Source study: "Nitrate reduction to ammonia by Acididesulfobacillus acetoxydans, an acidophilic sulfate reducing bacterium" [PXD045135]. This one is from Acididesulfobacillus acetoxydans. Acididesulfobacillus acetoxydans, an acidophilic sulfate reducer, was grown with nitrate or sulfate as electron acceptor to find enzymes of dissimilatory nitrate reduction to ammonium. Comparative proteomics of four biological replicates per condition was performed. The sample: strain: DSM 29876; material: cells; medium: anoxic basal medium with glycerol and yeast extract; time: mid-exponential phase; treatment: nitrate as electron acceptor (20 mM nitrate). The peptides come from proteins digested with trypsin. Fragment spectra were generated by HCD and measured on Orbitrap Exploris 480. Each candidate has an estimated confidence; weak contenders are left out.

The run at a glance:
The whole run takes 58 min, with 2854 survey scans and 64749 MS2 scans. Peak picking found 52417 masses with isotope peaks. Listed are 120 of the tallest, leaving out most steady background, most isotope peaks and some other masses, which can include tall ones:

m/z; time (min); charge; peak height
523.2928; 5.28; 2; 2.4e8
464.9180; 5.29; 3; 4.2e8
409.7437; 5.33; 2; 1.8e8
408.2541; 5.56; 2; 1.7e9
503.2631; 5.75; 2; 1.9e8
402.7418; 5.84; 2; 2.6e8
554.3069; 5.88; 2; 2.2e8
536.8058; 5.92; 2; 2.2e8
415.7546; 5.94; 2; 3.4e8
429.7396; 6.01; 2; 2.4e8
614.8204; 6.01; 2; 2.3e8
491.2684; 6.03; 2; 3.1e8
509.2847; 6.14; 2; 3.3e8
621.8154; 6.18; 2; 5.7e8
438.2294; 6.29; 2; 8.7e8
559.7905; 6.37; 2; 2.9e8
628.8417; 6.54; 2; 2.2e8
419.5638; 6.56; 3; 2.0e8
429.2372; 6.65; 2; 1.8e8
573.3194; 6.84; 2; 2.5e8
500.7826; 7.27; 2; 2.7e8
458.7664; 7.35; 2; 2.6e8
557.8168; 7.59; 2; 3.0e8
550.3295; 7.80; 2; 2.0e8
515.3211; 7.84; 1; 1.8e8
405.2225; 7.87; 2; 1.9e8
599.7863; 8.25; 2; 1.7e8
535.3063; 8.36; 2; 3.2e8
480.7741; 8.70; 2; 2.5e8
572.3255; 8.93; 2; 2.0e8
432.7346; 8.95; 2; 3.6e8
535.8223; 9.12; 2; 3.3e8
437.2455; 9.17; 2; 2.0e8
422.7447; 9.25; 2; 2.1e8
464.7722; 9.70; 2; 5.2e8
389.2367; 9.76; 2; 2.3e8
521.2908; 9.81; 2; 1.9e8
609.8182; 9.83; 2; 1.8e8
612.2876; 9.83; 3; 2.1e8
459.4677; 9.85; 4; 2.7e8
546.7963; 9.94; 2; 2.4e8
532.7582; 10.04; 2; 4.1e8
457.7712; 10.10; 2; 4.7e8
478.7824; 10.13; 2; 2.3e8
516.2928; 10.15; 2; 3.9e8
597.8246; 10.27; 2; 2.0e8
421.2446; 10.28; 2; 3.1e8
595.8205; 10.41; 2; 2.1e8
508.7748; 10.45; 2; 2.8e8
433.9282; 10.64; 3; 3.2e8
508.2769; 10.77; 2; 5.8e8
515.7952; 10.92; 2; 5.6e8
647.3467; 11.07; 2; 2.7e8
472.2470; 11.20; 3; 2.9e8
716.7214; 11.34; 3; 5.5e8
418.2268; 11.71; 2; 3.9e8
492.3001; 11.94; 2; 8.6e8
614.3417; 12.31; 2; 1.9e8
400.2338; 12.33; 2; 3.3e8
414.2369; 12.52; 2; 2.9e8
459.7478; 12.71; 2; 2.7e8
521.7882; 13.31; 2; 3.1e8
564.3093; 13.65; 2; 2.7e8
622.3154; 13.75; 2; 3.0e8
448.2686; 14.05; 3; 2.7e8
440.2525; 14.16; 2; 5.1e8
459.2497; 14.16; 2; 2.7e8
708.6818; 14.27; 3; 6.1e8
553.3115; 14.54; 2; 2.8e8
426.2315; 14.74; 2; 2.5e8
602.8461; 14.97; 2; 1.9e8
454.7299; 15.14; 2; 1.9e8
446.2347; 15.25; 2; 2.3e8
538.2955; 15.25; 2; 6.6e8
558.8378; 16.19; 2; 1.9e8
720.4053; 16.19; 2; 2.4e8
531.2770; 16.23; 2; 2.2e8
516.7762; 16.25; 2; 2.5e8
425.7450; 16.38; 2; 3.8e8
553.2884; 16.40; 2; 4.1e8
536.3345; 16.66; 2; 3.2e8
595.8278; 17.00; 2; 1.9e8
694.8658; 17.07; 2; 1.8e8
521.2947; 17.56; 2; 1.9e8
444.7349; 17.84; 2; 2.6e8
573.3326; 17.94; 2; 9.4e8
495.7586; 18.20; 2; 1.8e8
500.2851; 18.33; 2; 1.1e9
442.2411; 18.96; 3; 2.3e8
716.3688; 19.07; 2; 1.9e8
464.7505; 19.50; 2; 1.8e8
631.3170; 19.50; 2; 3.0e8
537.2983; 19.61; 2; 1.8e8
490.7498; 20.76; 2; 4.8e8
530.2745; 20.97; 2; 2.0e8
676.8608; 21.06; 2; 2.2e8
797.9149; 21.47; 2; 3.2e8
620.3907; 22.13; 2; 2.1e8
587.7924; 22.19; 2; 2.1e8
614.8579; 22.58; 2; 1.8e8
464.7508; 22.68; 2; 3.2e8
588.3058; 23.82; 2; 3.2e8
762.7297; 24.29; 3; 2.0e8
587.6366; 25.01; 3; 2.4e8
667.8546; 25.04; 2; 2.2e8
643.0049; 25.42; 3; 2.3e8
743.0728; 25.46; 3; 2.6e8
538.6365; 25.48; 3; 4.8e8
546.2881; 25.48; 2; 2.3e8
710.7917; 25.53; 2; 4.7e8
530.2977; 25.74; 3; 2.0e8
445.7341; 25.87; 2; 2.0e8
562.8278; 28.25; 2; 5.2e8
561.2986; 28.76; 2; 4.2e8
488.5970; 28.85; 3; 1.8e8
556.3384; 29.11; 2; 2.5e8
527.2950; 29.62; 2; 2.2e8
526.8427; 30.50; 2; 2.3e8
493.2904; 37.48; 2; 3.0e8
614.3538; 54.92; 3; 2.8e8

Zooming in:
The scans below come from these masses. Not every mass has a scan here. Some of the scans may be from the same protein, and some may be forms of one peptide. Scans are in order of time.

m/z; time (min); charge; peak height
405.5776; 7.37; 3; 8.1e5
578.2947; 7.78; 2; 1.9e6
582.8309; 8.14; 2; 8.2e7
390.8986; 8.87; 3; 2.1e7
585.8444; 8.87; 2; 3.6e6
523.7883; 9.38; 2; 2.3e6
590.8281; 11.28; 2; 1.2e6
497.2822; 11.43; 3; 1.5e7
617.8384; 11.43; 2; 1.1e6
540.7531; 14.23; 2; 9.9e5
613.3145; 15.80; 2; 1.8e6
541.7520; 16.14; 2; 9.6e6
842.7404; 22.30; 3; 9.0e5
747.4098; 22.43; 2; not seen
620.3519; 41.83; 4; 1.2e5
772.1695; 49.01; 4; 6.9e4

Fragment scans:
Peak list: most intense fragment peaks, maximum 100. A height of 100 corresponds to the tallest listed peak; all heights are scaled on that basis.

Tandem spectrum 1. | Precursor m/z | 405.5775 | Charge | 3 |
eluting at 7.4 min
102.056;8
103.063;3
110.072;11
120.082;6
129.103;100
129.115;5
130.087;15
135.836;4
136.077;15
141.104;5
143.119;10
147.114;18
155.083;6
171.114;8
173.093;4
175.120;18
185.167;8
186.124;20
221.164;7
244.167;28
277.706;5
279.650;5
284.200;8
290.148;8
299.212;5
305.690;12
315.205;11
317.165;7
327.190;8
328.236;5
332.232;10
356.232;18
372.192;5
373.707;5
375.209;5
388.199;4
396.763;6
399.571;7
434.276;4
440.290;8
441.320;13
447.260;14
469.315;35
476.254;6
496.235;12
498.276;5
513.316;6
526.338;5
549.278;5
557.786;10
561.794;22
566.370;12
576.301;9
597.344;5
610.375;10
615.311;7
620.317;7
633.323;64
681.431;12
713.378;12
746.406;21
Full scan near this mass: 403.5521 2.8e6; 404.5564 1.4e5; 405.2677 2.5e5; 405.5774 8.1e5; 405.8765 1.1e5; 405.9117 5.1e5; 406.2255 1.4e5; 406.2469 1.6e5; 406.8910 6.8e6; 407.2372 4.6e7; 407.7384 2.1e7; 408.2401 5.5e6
Proposed sequence: GKGIILGEDGKK [99%]
Protein: CRISPR type III-associated RAMP protein Cmr6 (DEACI_0428, A0A8S0X0X0)
What each peak is: 102.056 (imm E), 129.103 (y1-H2O), 130.087 (y1-NH3), 147.114 (y1), 186.124 (b2), 279.650 (y5-H2O++), 284.200 (GII internal), 299.212 (KGI internal), 315.205 (y3-NH3), 317.165 (y6++), 328.236 (a4), 332.232 (y3), 356.232 (b4), 373.707 (y7++), 399.571 (p-H2O+++), 441.320 (a5), 447.260 (y4), 469.315 (b5), 576.301 (y5), 615.311 (y6-H2O), 633.323 (y6), 746.406 (y7)

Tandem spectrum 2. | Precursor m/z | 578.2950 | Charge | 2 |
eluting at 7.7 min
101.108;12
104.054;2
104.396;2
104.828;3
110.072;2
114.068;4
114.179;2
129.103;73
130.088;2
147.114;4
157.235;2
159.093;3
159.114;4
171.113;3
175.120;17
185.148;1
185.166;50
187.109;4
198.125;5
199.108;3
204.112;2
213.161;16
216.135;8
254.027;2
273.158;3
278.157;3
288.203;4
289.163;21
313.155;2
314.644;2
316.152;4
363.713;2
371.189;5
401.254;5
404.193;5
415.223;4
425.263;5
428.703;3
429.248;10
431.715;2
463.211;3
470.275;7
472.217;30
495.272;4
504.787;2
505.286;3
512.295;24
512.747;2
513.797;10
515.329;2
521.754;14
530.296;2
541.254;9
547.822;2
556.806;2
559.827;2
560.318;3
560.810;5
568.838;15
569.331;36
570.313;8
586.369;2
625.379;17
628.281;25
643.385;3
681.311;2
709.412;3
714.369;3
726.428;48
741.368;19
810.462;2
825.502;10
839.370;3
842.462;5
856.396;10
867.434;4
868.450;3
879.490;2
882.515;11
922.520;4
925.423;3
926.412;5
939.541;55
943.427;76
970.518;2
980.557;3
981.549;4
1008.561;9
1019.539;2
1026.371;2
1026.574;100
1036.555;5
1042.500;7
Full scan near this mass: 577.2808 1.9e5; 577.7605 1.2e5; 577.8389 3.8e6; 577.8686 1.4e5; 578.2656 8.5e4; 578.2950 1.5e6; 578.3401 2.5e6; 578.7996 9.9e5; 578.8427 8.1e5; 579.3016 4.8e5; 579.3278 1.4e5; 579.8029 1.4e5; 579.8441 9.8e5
Proposed sequence: LVSDLSHDNR [99%]
Protein: DNA binding domain, excisionase family (DEACI_0029, A0A8S0Y0F8)
What each peak is: 110.072 (imm H), 175.120 (y1), 185.166 (a2), 213.161 (b2), 289.163 (y2), 314.644 (y5++), 316.152 (SDL internal), 371.189 (y6++), 404.193 (y3), 415.223 (b4), 428.703 (y7++), 463.211 (y8-H2O++), 472.217 (y8++), 512.747 (y9-H2O++), 521.754 (y9++), 541.254 (y4), 628.281 (y5), 741.368 (y6), 839.370 (y7-NH3), 856.396 (y7), 867.434 (b8), 925.423 (y8-H2O), 926.412 (y8-NH3), 943.427 (y8), 1042.500 (y9)
Another precursor seems to contribute: KSGGVTISHLR, charge 2, m/z 577.84; its peaks: 216.135 (b2), 273.158 (b3), 288.203 (y2), 425.263 (y3), 429.248 (b5), 512.295 (y4), 530.296 (b6), 625.379 (y5), 643.385 (b7), 726.428 (y6), 825.502 (y7), 882.515 (y8), 939.541 (y9), 980.557 (b10), 1026.574 (y10)

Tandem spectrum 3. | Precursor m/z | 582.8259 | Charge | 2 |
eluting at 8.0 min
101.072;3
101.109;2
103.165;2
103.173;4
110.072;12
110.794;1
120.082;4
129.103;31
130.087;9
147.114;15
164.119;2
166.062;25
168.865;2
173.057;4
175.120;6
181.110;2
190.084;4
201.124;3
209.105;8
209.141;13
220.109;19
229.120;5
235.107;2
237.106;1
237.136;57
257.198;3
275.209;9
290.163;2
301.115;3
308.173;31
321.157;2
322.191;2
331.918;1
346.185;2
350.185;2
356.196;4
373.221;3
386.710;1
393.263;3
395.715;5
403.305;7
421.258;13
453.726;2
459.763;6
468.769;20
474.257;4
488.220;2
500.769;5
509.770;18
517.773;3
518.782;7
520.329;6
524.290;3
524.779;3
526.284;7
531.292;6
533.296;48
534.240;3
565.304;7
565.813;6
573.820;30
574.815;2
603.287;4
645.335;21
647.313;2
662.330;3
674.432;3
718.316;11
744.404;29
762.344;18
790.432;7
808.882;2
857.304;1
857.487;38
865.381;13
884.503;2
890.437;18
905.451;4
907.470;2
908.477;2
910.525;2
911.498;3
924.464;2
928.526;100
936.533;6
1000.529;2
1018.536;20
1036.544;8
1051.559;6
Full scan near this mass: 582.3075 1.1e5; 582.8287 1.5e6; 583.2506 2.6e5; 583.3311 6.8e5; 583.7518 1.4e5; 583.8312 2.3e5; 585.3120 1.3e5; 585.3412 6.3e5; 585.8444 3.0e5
Proposed sequence: VHALVNGTPTR [90%]
Protein: Large ribosomal subunit protein bL28 (rpmB, A0A8S0Y022)
What each peak is: 110.072 (imm H), 175.120 (y1), 181.110 (HA-CO internal), 209.105 (HA internal), 209.141 (a2), 237.136 (b2), 290.163 (b3-H2O), 308.173 (b3), 322.191 (HAL internal), 356.196 (y3-NH3), 373.221 (y3), 393.263 (a4), 421.258 (b4), 520.329 (b5), 524.290 (y10-H2O++), 524.779 (y10-NH3++), 531.292 (y5), 533.296 (y10++), 573.820 (p-H2O++), 645.335 (y6), 744.404 (y7), 857.487 (y8), 911.498 (y9-NH3), 928.526 (y9)
Another precursor seems to contribute: DGQFDEQGNR, charge 2, m/z 583.25; its peaks: 173.057 (b2), 301.115 (b3), 346.185 (y3), 603.287 (y5), 718.316 (y6), 865.381 (y7)

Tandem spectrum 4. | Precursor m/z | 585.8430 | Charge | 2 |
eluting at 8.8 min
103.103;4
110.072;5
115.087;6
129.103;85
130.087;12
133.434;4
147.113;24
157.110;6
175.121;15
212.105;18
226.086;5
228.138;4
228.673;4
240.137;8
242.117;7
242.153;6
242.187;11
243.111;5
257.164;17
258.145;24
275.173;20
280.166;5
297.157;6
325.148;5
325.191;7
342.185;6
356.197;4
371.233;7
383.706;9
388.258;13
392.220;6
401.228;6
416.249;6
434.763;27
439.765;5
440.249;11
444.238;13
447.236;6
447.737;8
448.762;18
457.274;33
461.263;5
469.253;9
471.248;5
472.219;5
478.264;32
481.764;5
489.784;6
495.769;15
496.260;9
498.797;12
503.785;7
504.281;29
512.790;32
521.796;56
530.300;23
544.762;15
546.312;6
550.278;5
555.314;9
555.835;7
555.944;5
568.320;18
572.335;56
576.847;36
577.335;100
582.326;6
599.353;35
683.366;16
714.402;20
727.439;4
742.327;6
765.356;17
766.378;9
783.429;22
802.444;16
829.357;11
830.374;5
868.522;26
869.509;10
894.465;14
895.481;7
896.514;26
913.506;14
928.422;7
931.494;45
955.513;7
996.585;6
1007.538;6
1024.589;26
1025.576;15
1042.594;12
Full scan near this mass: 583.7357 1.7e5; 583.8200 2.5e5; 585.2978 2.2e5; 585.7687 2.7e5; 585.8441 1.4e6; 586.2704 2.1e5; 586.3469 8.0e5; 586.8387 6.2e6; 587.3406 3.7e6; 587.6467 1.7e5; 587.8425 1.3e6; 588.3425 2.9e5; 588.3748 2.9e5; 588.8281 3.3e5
Proposed sequence: RTWKPNLQK [99%]
Protein: Large ribosomal subunit protein bL28 (rpmB, A0A8S0Y022)
What each peak is: 129.103 (y1-H2O), 130.087 (y1-NH3), 147.113 (y1), 212.105 (PN internal), 228.138 (NL internal), 242.153 (LQ internal), 257.164 (y2-H2O), 258.145 (y2-NH3), 275.173 (y2), 325.191 (PNL internal), 356.197 (NLQ internal), 371.233 (y3-NH3), 383.706 (b6-NH3++), 388.258 (y3), 392.220 (b6++), 416.249 (a3), 440.249 (b7-NH3++), 444.238 (b3), 448.762 (b7++), 457.274 (y7++), 503.785 (b8-H2O++), 504.281 (b8-NH3++), 512.790 (b8++), 555.314 (b4-NH3), 572.335 (b4), 577.335 (p-NH3++), 582.326 (y5-NH3), 599.353 (y5), 783.429 (b6), 868.522 (a7), 896.514 (b7), 1007.538 (b8-NH3)

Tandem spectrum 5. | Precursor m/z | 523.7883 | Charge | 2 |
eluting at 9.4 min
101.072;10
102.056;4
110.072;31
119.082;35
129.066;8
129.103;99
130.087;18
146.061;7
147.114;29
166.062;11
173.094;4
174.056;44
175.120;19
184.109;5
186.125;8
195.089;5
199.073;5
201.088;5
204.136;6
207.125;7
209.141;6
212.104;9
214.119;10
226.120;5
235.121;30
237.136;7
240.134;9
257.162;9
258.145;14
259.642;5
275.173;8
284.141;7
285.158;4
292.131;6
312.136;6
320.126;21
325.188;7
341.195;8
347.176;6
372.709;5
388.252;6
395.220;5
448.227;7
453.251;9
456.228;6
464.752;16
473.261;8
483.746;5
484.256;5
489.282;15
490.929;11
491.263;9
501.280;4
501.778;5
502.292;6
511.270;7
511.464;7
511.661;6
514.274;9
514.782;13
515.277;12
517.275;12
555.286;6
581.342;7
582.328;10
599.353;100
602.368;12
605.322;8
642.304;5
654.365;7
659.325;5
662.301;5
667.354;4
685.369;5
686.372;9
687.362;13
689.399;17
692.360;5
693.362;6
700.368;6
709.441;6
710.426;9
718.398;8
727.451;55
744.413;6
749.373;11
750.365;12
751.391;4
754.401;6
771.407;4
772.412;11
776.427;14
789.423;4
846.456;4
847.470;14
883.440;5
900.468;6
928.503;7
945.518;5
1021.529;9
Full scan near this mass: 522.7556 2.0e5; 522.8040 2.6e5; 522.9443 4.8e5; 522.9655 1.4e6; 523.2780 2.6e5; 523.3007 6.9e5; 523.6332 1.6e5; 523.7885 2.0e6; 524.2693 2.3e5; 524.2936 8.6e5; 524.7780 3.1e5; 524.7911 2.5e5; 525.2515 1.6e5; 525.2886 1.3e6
Compared with scan 4, the neutral mass is about 124.11 Da lighter. Recurring here: scan 4's y1, y2, y3 and y5. Shifted by that mass: that scan's b3 to 320.126 (b2 here), b4 to 448.227 (b3 here), b6 to 659.325 (b5 here), b7 to 772.412 (b6 here).
Proposed sequence: TW[Dioxidation]KPNLQK [90%]
Protein: Large ribosomal subunit protein bL28 (rpmB, A0A8S0Y022)
What each peak is: 101.072 (imm Q), 129.103 (y1-H2O), 130.087 (y1-NH3), 147.114 (y1), 257.162 (y2-H2O), 258.145 (y2-NH3), 275.173 (y2), 292.131 (a2), 320.126 (b2), 325.188 (PNL internal), 388.252 (y3), 448.227 (b3), 453.251 (PNLQ internal), 464.752 (y7-NH3++), 473.261 (y7++), 502.292 (y4), 514.782 (p-H2O++), 515.277 (p-NH3++), 582.328 (y5-NH3), 599.353 (y5), 642.304 (b5-NH3), 659.325 (b5), 710.426 (y6-NH3), 727.451 (y6), 744.413 (a6), 754.401 (b6-H2O), 772.412 (b6), 883.440 (b7-NH3), 900.468 (b7), 928.503 (y7-NH3), 945.518 (y7)

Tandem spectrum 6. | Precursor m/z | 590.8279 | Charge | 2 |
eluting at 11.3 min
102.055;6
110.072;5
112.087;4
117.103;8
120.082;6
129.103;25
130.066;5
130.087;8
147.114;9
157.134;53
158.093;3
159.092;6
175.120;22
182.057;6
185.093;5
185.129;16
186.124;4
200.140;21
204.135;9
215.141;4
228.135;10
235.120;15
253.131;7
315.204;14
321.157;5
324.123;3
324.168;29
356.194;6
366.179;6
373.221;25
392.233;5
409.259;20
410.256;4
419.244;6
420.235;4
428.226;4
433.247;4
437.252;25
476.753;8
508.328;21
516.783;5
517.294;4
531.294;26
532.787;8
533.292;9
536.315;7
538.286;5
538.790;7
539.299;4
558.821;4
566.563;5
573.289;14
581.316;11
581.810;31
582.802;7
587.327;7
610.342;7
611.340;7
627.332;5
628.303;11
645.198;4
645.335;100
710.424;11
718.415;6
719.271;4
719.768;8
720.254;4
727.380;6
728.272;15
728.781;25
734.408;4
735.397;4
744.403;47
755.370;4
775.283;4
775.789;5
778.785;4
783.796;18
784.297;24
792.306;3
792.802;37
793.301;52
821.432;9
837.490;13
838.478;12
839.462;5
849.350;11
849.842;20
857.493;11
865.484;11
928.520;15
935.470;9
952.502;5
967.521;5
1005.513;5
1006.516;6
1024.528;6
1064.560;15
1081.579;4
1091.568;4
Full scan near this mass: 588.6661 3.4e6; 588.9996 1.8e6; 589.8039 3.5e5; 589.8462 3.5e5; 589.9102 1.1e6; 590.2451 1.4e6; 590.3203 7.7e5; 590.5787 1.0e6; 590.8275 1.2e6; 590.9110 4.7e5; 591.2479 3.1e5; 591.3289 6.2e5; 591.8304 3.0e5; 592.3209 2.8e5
Compared with scan 3, this peptide measures about 16.00 Da heavier. Recurring here: scan 3's y1, y3, y5, y6, y7, y8 and y9. Shifted by that mass: that scan's b3 to 324.168, b4 to 437.252.
Proposed sequence: VH[Oxidation]ALVNGTPTR [75%]
Protein: Large ribosomal subunit protein bL28 (rpmB, A0A8S0Y022), if the peptide is right
What each peak is: 110.072 (imm H), 112.087 (imm R-NH3), 158.093 (y1-NH3), 175.120 (y1), 235.120 (b2-H2O), 253.131 (b2), 324.168 (b3), 356.194 (y3-NH3), 373.221 (y3), 409.259 (a4), 419.244 (b4-H2O), 437.252 (b4), 531.294 (y5), 628.303 (y6-NH3), 645.335 (y6), 727.380 (y7-NH3), 744.403 (y7), 857.493 (y8), 928.520 (y9), 1064.560 (y10-NH3), 1081.579 (y10)

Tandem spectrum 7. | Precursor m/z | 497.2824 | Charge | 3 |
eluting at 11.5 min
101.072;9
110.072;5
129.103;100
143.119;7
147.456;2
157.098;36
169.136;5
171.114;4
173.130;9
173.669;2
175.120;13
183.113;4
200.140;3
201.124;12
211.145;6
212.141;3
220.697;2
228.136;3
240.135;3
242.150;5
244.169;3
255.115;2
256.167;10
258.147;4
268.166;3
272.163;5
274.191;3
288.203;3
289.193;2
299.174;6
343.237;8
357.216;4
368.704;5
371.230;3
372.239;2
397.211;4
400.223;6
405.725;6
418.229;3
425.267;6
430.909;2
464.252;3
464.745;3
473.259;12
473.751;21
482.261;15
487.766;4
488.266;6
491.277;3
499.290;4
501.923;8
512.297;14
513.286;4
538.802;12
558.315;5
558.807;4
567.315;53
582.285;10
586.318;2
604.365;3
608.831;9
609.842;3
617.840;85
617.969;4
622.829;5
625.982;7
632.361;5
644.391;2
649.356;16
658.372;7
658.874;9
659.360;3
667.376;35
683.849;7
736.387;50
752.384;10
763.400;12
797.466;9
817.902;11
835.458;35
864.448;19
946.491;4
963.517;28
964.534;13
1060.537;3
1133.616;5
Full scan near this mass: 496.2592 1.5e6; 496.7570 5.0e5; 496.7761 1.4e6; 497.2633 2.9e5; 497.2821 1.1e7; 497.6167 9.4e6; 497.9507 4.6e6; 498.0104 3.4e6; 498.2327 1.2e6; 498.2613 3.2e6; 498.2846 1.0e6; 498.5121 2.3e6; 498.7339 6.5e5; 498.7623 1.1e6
Proposed sequence: GVVTGIQVSHSHIR [99%]
Protein: Large ribosomal subunit protein bL28 (rpmB, A0A8S0Y022)
What each peak is: 101.072 (imm Q), 110.072 (imm H), 129.103 (a2), 143.119 (GI-CO internal), 157.098 (b2), 171.114 (GI internal), 173.130 (VT-CO internal), 175.120 (y1), 183.113 (VT-H2O internal), 200.140 (QV-CO internal), 201.124 (VT internal), 228.136 (QV internal), 240.135 (VTG-H2O internal), 242.150 (IQ internal), 256.167 (b3), 258.147 (VTG internal), 272.163 (TGI internal), 288.203 (y2), 299.174 (GIQ internal), 357.216 (b4), 371.230 (VTGI internal), 400.223 (TGIQ internal), 418.229 (y7++), 425.267 (y3), 473.259 (y8-H2O++), 473.751 (y8-NH3++), 482.261 (y8++), 491.277 (p-H2O+++), 512.297 (y4), 538.802 (y9++), 558.315 (y10-H2O++), 558.807 (y10-NH3++), 567.315 (y10++), 608.831 (y11-H2O++), 617.840 (y11++), 649.356 (y5), 667.376 (y12++), 736.387 (y6), 835.458 (y7), 946.491 (y8-NH3), 963.517 (y8), 1133.616 (y10)

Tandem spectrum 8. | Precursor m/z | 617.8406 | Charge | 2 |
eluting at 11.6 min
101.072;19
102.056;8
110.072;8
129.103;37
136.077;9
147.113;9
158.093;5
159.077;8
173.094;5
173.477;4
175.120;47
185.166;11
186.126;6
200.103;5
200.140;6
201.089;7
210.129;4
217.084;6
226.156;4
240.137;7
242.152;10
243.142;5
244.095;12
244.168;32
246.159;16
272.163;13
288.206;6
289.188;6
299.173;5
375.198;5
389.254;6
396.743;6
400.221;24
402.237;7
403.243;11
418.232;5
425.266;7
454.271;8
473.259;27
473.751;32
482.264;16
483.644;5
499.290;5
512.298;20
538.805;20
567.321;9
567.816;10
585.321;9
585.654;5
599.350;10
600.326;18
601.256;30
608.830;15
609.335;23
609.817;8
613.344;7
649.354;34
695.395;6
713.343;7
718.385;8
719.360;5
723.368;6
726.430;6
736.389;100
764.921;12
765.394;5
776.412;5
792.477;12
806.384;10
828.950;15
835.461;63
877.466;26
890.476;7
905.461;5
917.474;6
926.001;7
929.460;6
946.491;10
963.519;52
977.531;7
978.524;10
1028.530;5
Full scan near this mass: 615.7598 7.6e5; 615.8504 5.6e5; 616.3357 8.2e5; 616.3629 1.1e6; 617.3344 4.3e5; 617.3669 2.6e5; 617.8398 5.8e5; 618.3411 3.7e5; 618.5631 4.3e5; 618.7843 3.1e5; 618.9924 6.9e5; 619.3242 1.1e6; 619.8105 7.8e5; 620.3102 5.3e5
Relative to scan 7, this peptide measures about 255.16 Da lighter. The two peak together, so the shorter may have broken off the longer in the ion source. Shared peaks include scan 7's y5, y6, y7, y7++, y8, y8++, y9++ and y10++.
Proposed sequence: TGIQVSHSHIR [99%]
Protein: Large ribosomal subunit protein bL28 (rpmB, A0A8S0Y022)
What each peak is: 101.072 (imm Q), 110.072 (imm H), 158.093 (y1-NH3), 159.077 (b2), 175.120 (y1), 242.152 (IQ internal), 244.168 (a3), 272.163 (b3), 288.206 (y2), 299.173 (GIQ internal), 400.221 (b4), 418.232 (y7++), 425.266 (y3), 473.259 (y8-H2O++), 473.751 (y8-NH3++), 482.264 (y8++), 499.290 (b5), 512.298 (y4), 538.805 (y9++), 567.321 (y10++), 608.830 (p-H2O++), 609.335 (p-NH3++), 649.354 (y5), 718.385 (y6-H2O), 719.360 (y6-NH3), 736.389 (y6), 835.461 (y7), 929.460 (b9-H2O), 946.491 (y8-NH3), 963.519 (y8)

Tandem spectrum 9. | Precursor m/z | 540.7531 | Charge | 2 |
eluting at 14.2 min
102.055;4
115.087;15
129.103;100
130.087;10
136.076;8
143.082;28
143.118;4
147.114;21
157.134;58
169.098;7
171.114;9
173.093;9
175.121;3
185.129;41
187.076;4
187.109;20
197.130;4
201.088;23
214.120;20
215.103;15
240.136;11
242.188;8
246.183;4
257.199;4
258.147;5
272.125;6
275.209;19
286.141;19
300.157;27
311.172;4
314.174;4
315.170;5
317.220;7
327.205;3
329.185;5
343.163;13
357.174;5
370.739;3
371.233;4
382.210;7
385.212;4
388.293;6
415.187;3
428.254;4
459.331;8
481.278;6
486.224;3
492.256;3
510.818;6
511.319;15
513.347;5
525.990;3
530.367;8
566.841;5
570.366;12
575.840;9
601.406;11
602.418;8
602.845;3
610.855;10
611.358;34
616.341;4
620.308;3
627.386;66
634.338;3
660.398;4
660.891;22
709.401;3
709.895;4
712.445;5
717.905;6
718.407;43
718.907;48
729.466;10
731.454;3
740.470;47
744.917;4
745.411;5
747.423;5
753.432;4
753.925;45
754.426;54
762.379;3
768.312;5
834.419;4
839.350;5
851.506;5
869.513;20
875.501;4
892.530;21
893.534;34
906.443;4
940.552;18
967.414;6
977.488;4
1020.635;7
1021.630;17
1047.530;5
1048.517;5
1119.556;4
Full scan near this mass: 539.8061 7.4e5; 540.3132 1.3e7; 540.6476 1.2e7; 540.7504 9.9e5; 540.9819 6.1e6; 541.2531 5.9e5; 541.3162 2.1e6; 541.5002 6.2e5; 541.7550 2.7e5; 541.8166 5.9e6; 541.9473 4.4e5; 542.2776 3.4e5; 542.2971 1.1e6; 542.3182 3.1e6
Proposed sequence: LGAADEDSFR [90%]
Protein: Rqc2 homolog RqcH (rqcH, A0A8S0W9S4)
What each peak is: 102.055 (imm E), 143.118 (a2), 171.114 (b2), 175.121 (y1), 768.312 (y6), 839.350 (y7), 967.414 (y9)

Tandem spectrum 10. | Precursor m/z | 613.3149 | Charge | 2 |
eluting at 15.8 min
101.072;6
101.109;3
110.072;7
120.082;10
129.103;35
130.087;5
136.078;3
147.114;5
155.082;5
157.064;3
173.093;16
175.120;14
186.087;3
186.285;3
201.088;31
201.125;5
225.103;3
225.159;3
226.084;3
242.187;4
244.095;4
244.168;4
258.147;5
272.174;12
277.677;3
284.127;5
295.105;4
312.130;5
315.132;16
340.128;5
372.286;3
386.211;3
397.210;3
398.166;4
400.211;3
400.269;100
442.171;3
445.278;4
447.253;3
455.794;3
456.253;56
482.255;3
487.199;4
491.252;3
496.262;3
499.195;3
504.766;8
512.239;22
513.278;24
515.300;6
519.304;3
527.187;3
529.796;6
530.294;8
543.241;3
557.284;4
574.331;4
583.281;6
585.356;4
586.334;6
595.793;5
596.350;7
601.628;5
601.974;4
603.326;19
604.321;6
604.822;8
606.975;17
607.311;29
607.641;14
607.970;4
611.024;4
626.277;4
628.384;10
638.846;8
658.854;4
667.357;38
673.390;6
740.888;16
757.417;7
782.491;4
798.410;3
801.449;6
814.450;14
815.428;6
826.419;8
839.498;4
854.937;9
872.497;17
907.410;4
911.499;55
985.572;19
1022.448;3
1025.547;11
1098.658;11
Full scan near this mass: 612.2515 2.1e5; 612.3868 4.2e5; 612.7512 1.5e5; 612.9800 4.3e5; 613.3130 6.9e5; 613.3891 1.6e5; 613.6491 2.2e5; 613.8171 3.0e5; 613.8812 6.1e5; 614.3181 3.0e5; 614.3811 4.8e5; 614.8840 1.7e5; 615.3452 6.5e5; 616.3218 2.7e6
Proposed sequence: no peptide assigned
Seems to contain ions of: KLIAQVEGLQK, charge 2, m/z 613.88; its peaks: 147.114 (y1), 242.187 (b2), 445.278 (y4), 673.390 (y6), 801.449 (y7), 839.498 (b8), 985.572 (y9), 1098.658 (y10)

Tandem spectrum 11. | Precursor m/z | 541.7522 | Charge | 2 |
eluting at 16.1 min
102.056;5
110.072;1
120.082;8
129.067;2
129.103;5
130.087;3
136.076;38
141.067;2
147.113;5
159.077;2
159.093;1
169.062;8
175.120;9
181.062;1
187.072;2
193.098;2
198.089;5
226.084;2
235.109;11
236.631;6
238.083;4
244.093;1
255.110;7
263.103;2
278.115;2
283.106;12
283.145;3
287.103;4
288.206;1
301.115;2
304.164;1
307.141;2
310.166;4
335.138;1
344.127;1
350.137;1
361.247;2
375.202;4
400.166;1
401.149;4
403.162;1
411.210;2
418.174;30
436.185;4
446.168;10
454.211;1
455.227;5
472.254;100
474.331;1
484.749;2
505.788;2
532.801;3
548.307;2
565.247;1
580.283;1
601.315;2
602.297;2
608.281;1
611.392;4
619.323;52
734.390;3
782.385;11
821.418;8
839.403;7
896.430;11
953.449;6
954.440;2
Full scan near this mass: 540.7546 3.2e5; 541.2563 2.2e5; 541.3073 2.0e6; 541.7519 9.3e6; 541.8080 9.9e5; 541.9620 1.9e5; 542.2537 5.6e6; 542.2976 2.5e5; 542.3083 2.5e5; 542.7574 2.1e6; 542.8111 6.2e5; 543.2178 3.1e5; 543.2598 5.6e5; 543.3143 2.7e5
Proposed sequence: EGGGYFPAER [99%]
Protein: CRISPR type III-associated RAMP protein Cmr6 (DEACI_0428, A0A8S0X0X0)
What each peak is: 102.056 (a1), 120.082 (imm F), 136.076 (imm Y), 159.077 (a2), 169.062 (b2-H2O), 175.120 (y1), 187.072 (b2), 226.084 (b3-H2O), 244.093 (b3), 278.115 (GGY internal), 283.106 (b4-H2O), 301.115 (b4), 304.164 (y2), 310.166 (y5++), 335.138 (GGGY internal), 375.202 (y3), 446.168 (b5-H2O), 455.227 (y4-NH3), 472.254 (y4), 601.315 (y5-H2O), 602.297 (y5-NH3), 619.323 (y5), 782.385 (y6), 839.403 (y7), 896.430 (y8), 953.449 (y9)
Another precursor seems to contribute: AGDNLHLTLK, charge 2, m/z 541.31; its peaks: 129.067 (b2), 147.113 (y1), 361.247 (y3), 474.331 (y4), 608.281 (b6), 611.392 (y5)

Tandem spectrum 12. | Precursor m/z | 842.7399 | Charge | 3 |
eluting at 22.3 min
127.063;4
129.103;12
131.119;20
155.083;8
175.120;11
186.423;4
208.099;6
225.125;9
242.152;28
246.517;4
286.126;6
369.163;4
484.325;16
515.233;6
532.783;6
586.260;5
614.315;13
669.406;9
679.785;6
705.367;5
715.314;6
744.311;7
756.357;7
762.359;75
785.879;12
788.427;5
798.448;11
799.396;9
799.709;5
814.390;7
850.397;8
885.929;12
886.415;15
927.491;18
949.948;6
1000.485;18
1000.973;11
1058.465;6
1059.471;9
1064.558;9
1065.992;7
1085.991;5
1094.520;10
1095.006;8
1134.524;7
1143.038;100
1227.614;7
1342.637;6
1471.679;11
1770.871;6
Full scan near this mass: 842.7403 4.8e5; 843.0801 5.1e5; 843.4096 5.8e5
Proposed sequence: IQPGMTQAEVEDYHEEGQPLVR [99%]
Protein: Rqc2 homolog RqcH (rqcH, A0A8S0W9S4)
What each peak is: 155.083 (PG internal), 175.120 (y1), 225.125 (b2-NH3), 242.152 (b2), 484.325 (y4), 532.783 (y9++), 614.315 (y10++), 669.406 (y6), 756.357 (b7), 762.359 (y20+++), 785.879 (y13++), 798.448 (y7), 850.397 (y14++), 885.929 (y15++), 927.491 (y8), 949.948 (y16++), 1000.485 (y17++), 1064.558 (y9), 1065.992 (y18++), 1085.991 (y19-NH3++), 1094.520 (y19++), 1134.524 (y20-NH3++), 1143.038 (y20++), 1227.614 (y10), 1342.637 (y11), 1471.679 (y12)

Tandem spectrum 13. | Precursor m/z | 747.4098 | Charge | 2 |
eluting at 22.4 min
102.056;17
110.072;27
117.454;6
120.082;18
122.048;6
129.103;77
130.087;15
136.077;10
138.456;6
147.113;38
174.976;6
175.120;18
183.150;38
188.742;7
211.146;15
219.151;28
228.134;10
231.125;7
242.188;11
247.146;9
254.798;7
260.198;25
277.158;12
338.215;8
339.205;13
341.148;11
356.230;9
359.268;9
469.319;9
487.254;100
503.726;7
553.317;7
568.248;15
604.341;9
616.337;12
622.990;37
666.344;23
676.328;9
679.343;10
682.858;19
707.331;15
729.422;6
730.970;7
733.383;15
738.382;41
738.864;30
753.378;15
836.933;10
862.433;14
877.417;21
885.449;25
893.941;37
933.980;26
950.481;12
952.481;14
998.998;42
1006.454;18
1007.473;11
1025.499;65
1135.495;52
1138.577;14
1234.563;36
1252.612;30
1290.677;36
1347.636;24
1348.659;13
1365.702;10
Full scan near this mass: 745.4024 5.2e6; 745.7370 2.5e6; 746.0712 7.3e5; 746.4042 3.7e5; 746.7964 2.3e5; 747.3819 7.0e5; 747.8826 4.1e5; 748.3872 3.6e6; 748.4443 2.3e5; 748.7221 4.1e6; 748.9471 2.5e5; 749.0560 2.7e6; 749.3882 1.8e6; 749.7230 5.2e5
Proposed sequence: KLNIYEETLGSAR [99%]
Protein: Rqc2 homolog RqcH (rqcH, A0A8S0W9S4)
What each peak is: 102.056 (imm E), 136.077 (imm Y), 175.120 (y1), 242.188 (b2), 338.215 (b3-H2O), 339.205 (b3-NH3), 356.230 (b3), 469.319 (b4), 487.254 (b8-H2O++), 604.341 (y6), 733.383 (y7), 738.382 (p-H2O++), 862.433 (y8), 1007.473 (y9-H2O), 1025.499 (y9), 1138.577 (y10), 1252.612 (y11), 1348.659 (y12-NH3), 1365.702 (y12)
Another precursor seems to contribute: EFRDLTDEEVLK, charge 2, m/z 747.38; its peaks: 147.113 (y1), 260.198 (y2), 359.268 (y3), 1006.454 (b8), 1135.495 (b9), 1234.563 (b10)

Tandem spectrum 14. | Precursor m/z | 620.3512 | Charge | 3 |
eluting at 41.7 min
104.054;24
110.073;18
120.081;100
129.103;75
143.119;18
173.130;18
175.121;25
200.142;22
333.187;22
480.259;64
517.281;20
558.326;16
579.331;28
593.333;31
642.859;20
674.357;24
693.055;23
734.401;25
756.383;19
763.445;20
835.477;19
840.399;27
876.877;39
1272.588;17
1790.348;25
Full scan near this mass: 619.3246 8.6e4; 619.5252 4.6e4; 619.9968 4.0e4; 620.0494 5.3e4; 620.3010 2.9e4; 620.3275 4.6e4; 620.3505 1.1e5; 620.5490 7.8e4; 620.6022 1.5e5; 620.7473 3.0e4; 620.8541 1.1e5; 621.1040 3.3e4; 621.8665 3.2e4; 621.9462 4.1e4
Proposed sequence: no confident match

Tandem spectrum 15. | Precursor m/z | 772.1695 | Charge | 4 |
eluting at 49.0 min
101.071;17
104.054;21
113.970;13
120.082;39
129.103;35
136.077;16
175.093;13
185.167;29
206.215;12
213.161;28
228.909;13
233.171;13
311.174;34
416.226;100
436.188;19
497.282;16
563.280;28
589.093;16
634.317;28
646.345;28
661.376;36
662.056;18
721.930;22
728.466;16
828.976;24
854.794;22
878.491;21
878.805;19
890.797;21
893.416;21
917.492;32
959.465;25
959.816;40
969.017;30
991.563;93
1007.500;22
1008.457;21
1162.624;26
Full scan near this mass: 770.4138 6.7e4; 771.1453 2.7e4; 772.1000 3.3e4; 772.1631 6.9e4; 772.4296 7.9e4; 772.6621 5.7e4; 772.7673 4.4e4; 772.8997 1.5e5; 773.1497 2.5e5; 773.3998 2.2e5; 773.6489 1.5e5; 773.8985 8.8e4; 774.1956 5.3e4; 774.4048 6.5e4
Proposed sequence: no confident match

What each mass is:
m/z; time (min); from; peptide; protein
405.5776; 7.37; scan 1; GKGIILGEDGKK; CRISPR type III-associated RAMP protein Cmr6 (A0A8S0X0X0)
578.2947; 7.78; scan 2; LVSDLSHDNR; DNA binding domain, excisionase family (A0A8S0Y0F8)
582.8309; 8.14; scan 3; VHALVNGTPTR; rpmB
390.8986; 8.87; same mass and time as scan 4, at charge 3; RTWKPNLQK; rpmB
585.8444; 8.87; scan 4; RTWKPNLQK; rpmB
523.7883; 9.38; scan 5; TW[Dioxidation]KPNLQK; rpmB
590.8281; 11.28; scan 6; VH[Oxidation]ALVNGTPTR (uncertain); rpmB, if the peptide is right
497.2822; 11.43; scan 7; GVVTGIQVSHSHIR; rpmB
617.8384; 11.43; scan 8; TGIQVSHSHIR; rpmB
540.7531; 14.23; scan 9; LGAADEDSFR; rqcH
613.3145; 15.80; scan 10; unknown; -
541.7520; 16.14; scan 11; EGGGYFPAER; CRISPR type III-associated RAMP protein Cmr6 (A0A8S0X0X0)
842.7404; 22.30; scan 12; IQPGMTQAEVEDYHEEGQPLVR; rqcH
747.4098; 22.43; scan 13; KLNIYEETLGSAR; rqcH
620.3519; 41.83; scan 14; unknown; -
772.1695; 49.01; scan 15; unknown; -

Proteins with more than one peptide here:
- Scans 1 and 11: 2 peptides of CRISPR type III-associated RAMP protein Cmr6 (DEACI_0428, A0A8S0X0X0). These scans cover residues 19-30 and 125-134 of its 445 residues.
- Scans 3, 4, 5, 7 and 8: 5 peptides of Large ribosomal subunit protein bL28 (rpmB, A0A8S0Y022). These scans cover residues 11-24 and 27-46 of its 63 residues. Scan 6 may belong here too.
- Scans 9, 12 and 13: 3 peptides of Rqc2 homolog RqcH (rqcH, A0A8S0W9S4). These scans cover residues 171-180, 323-335 and 354-375 of its 609 residues.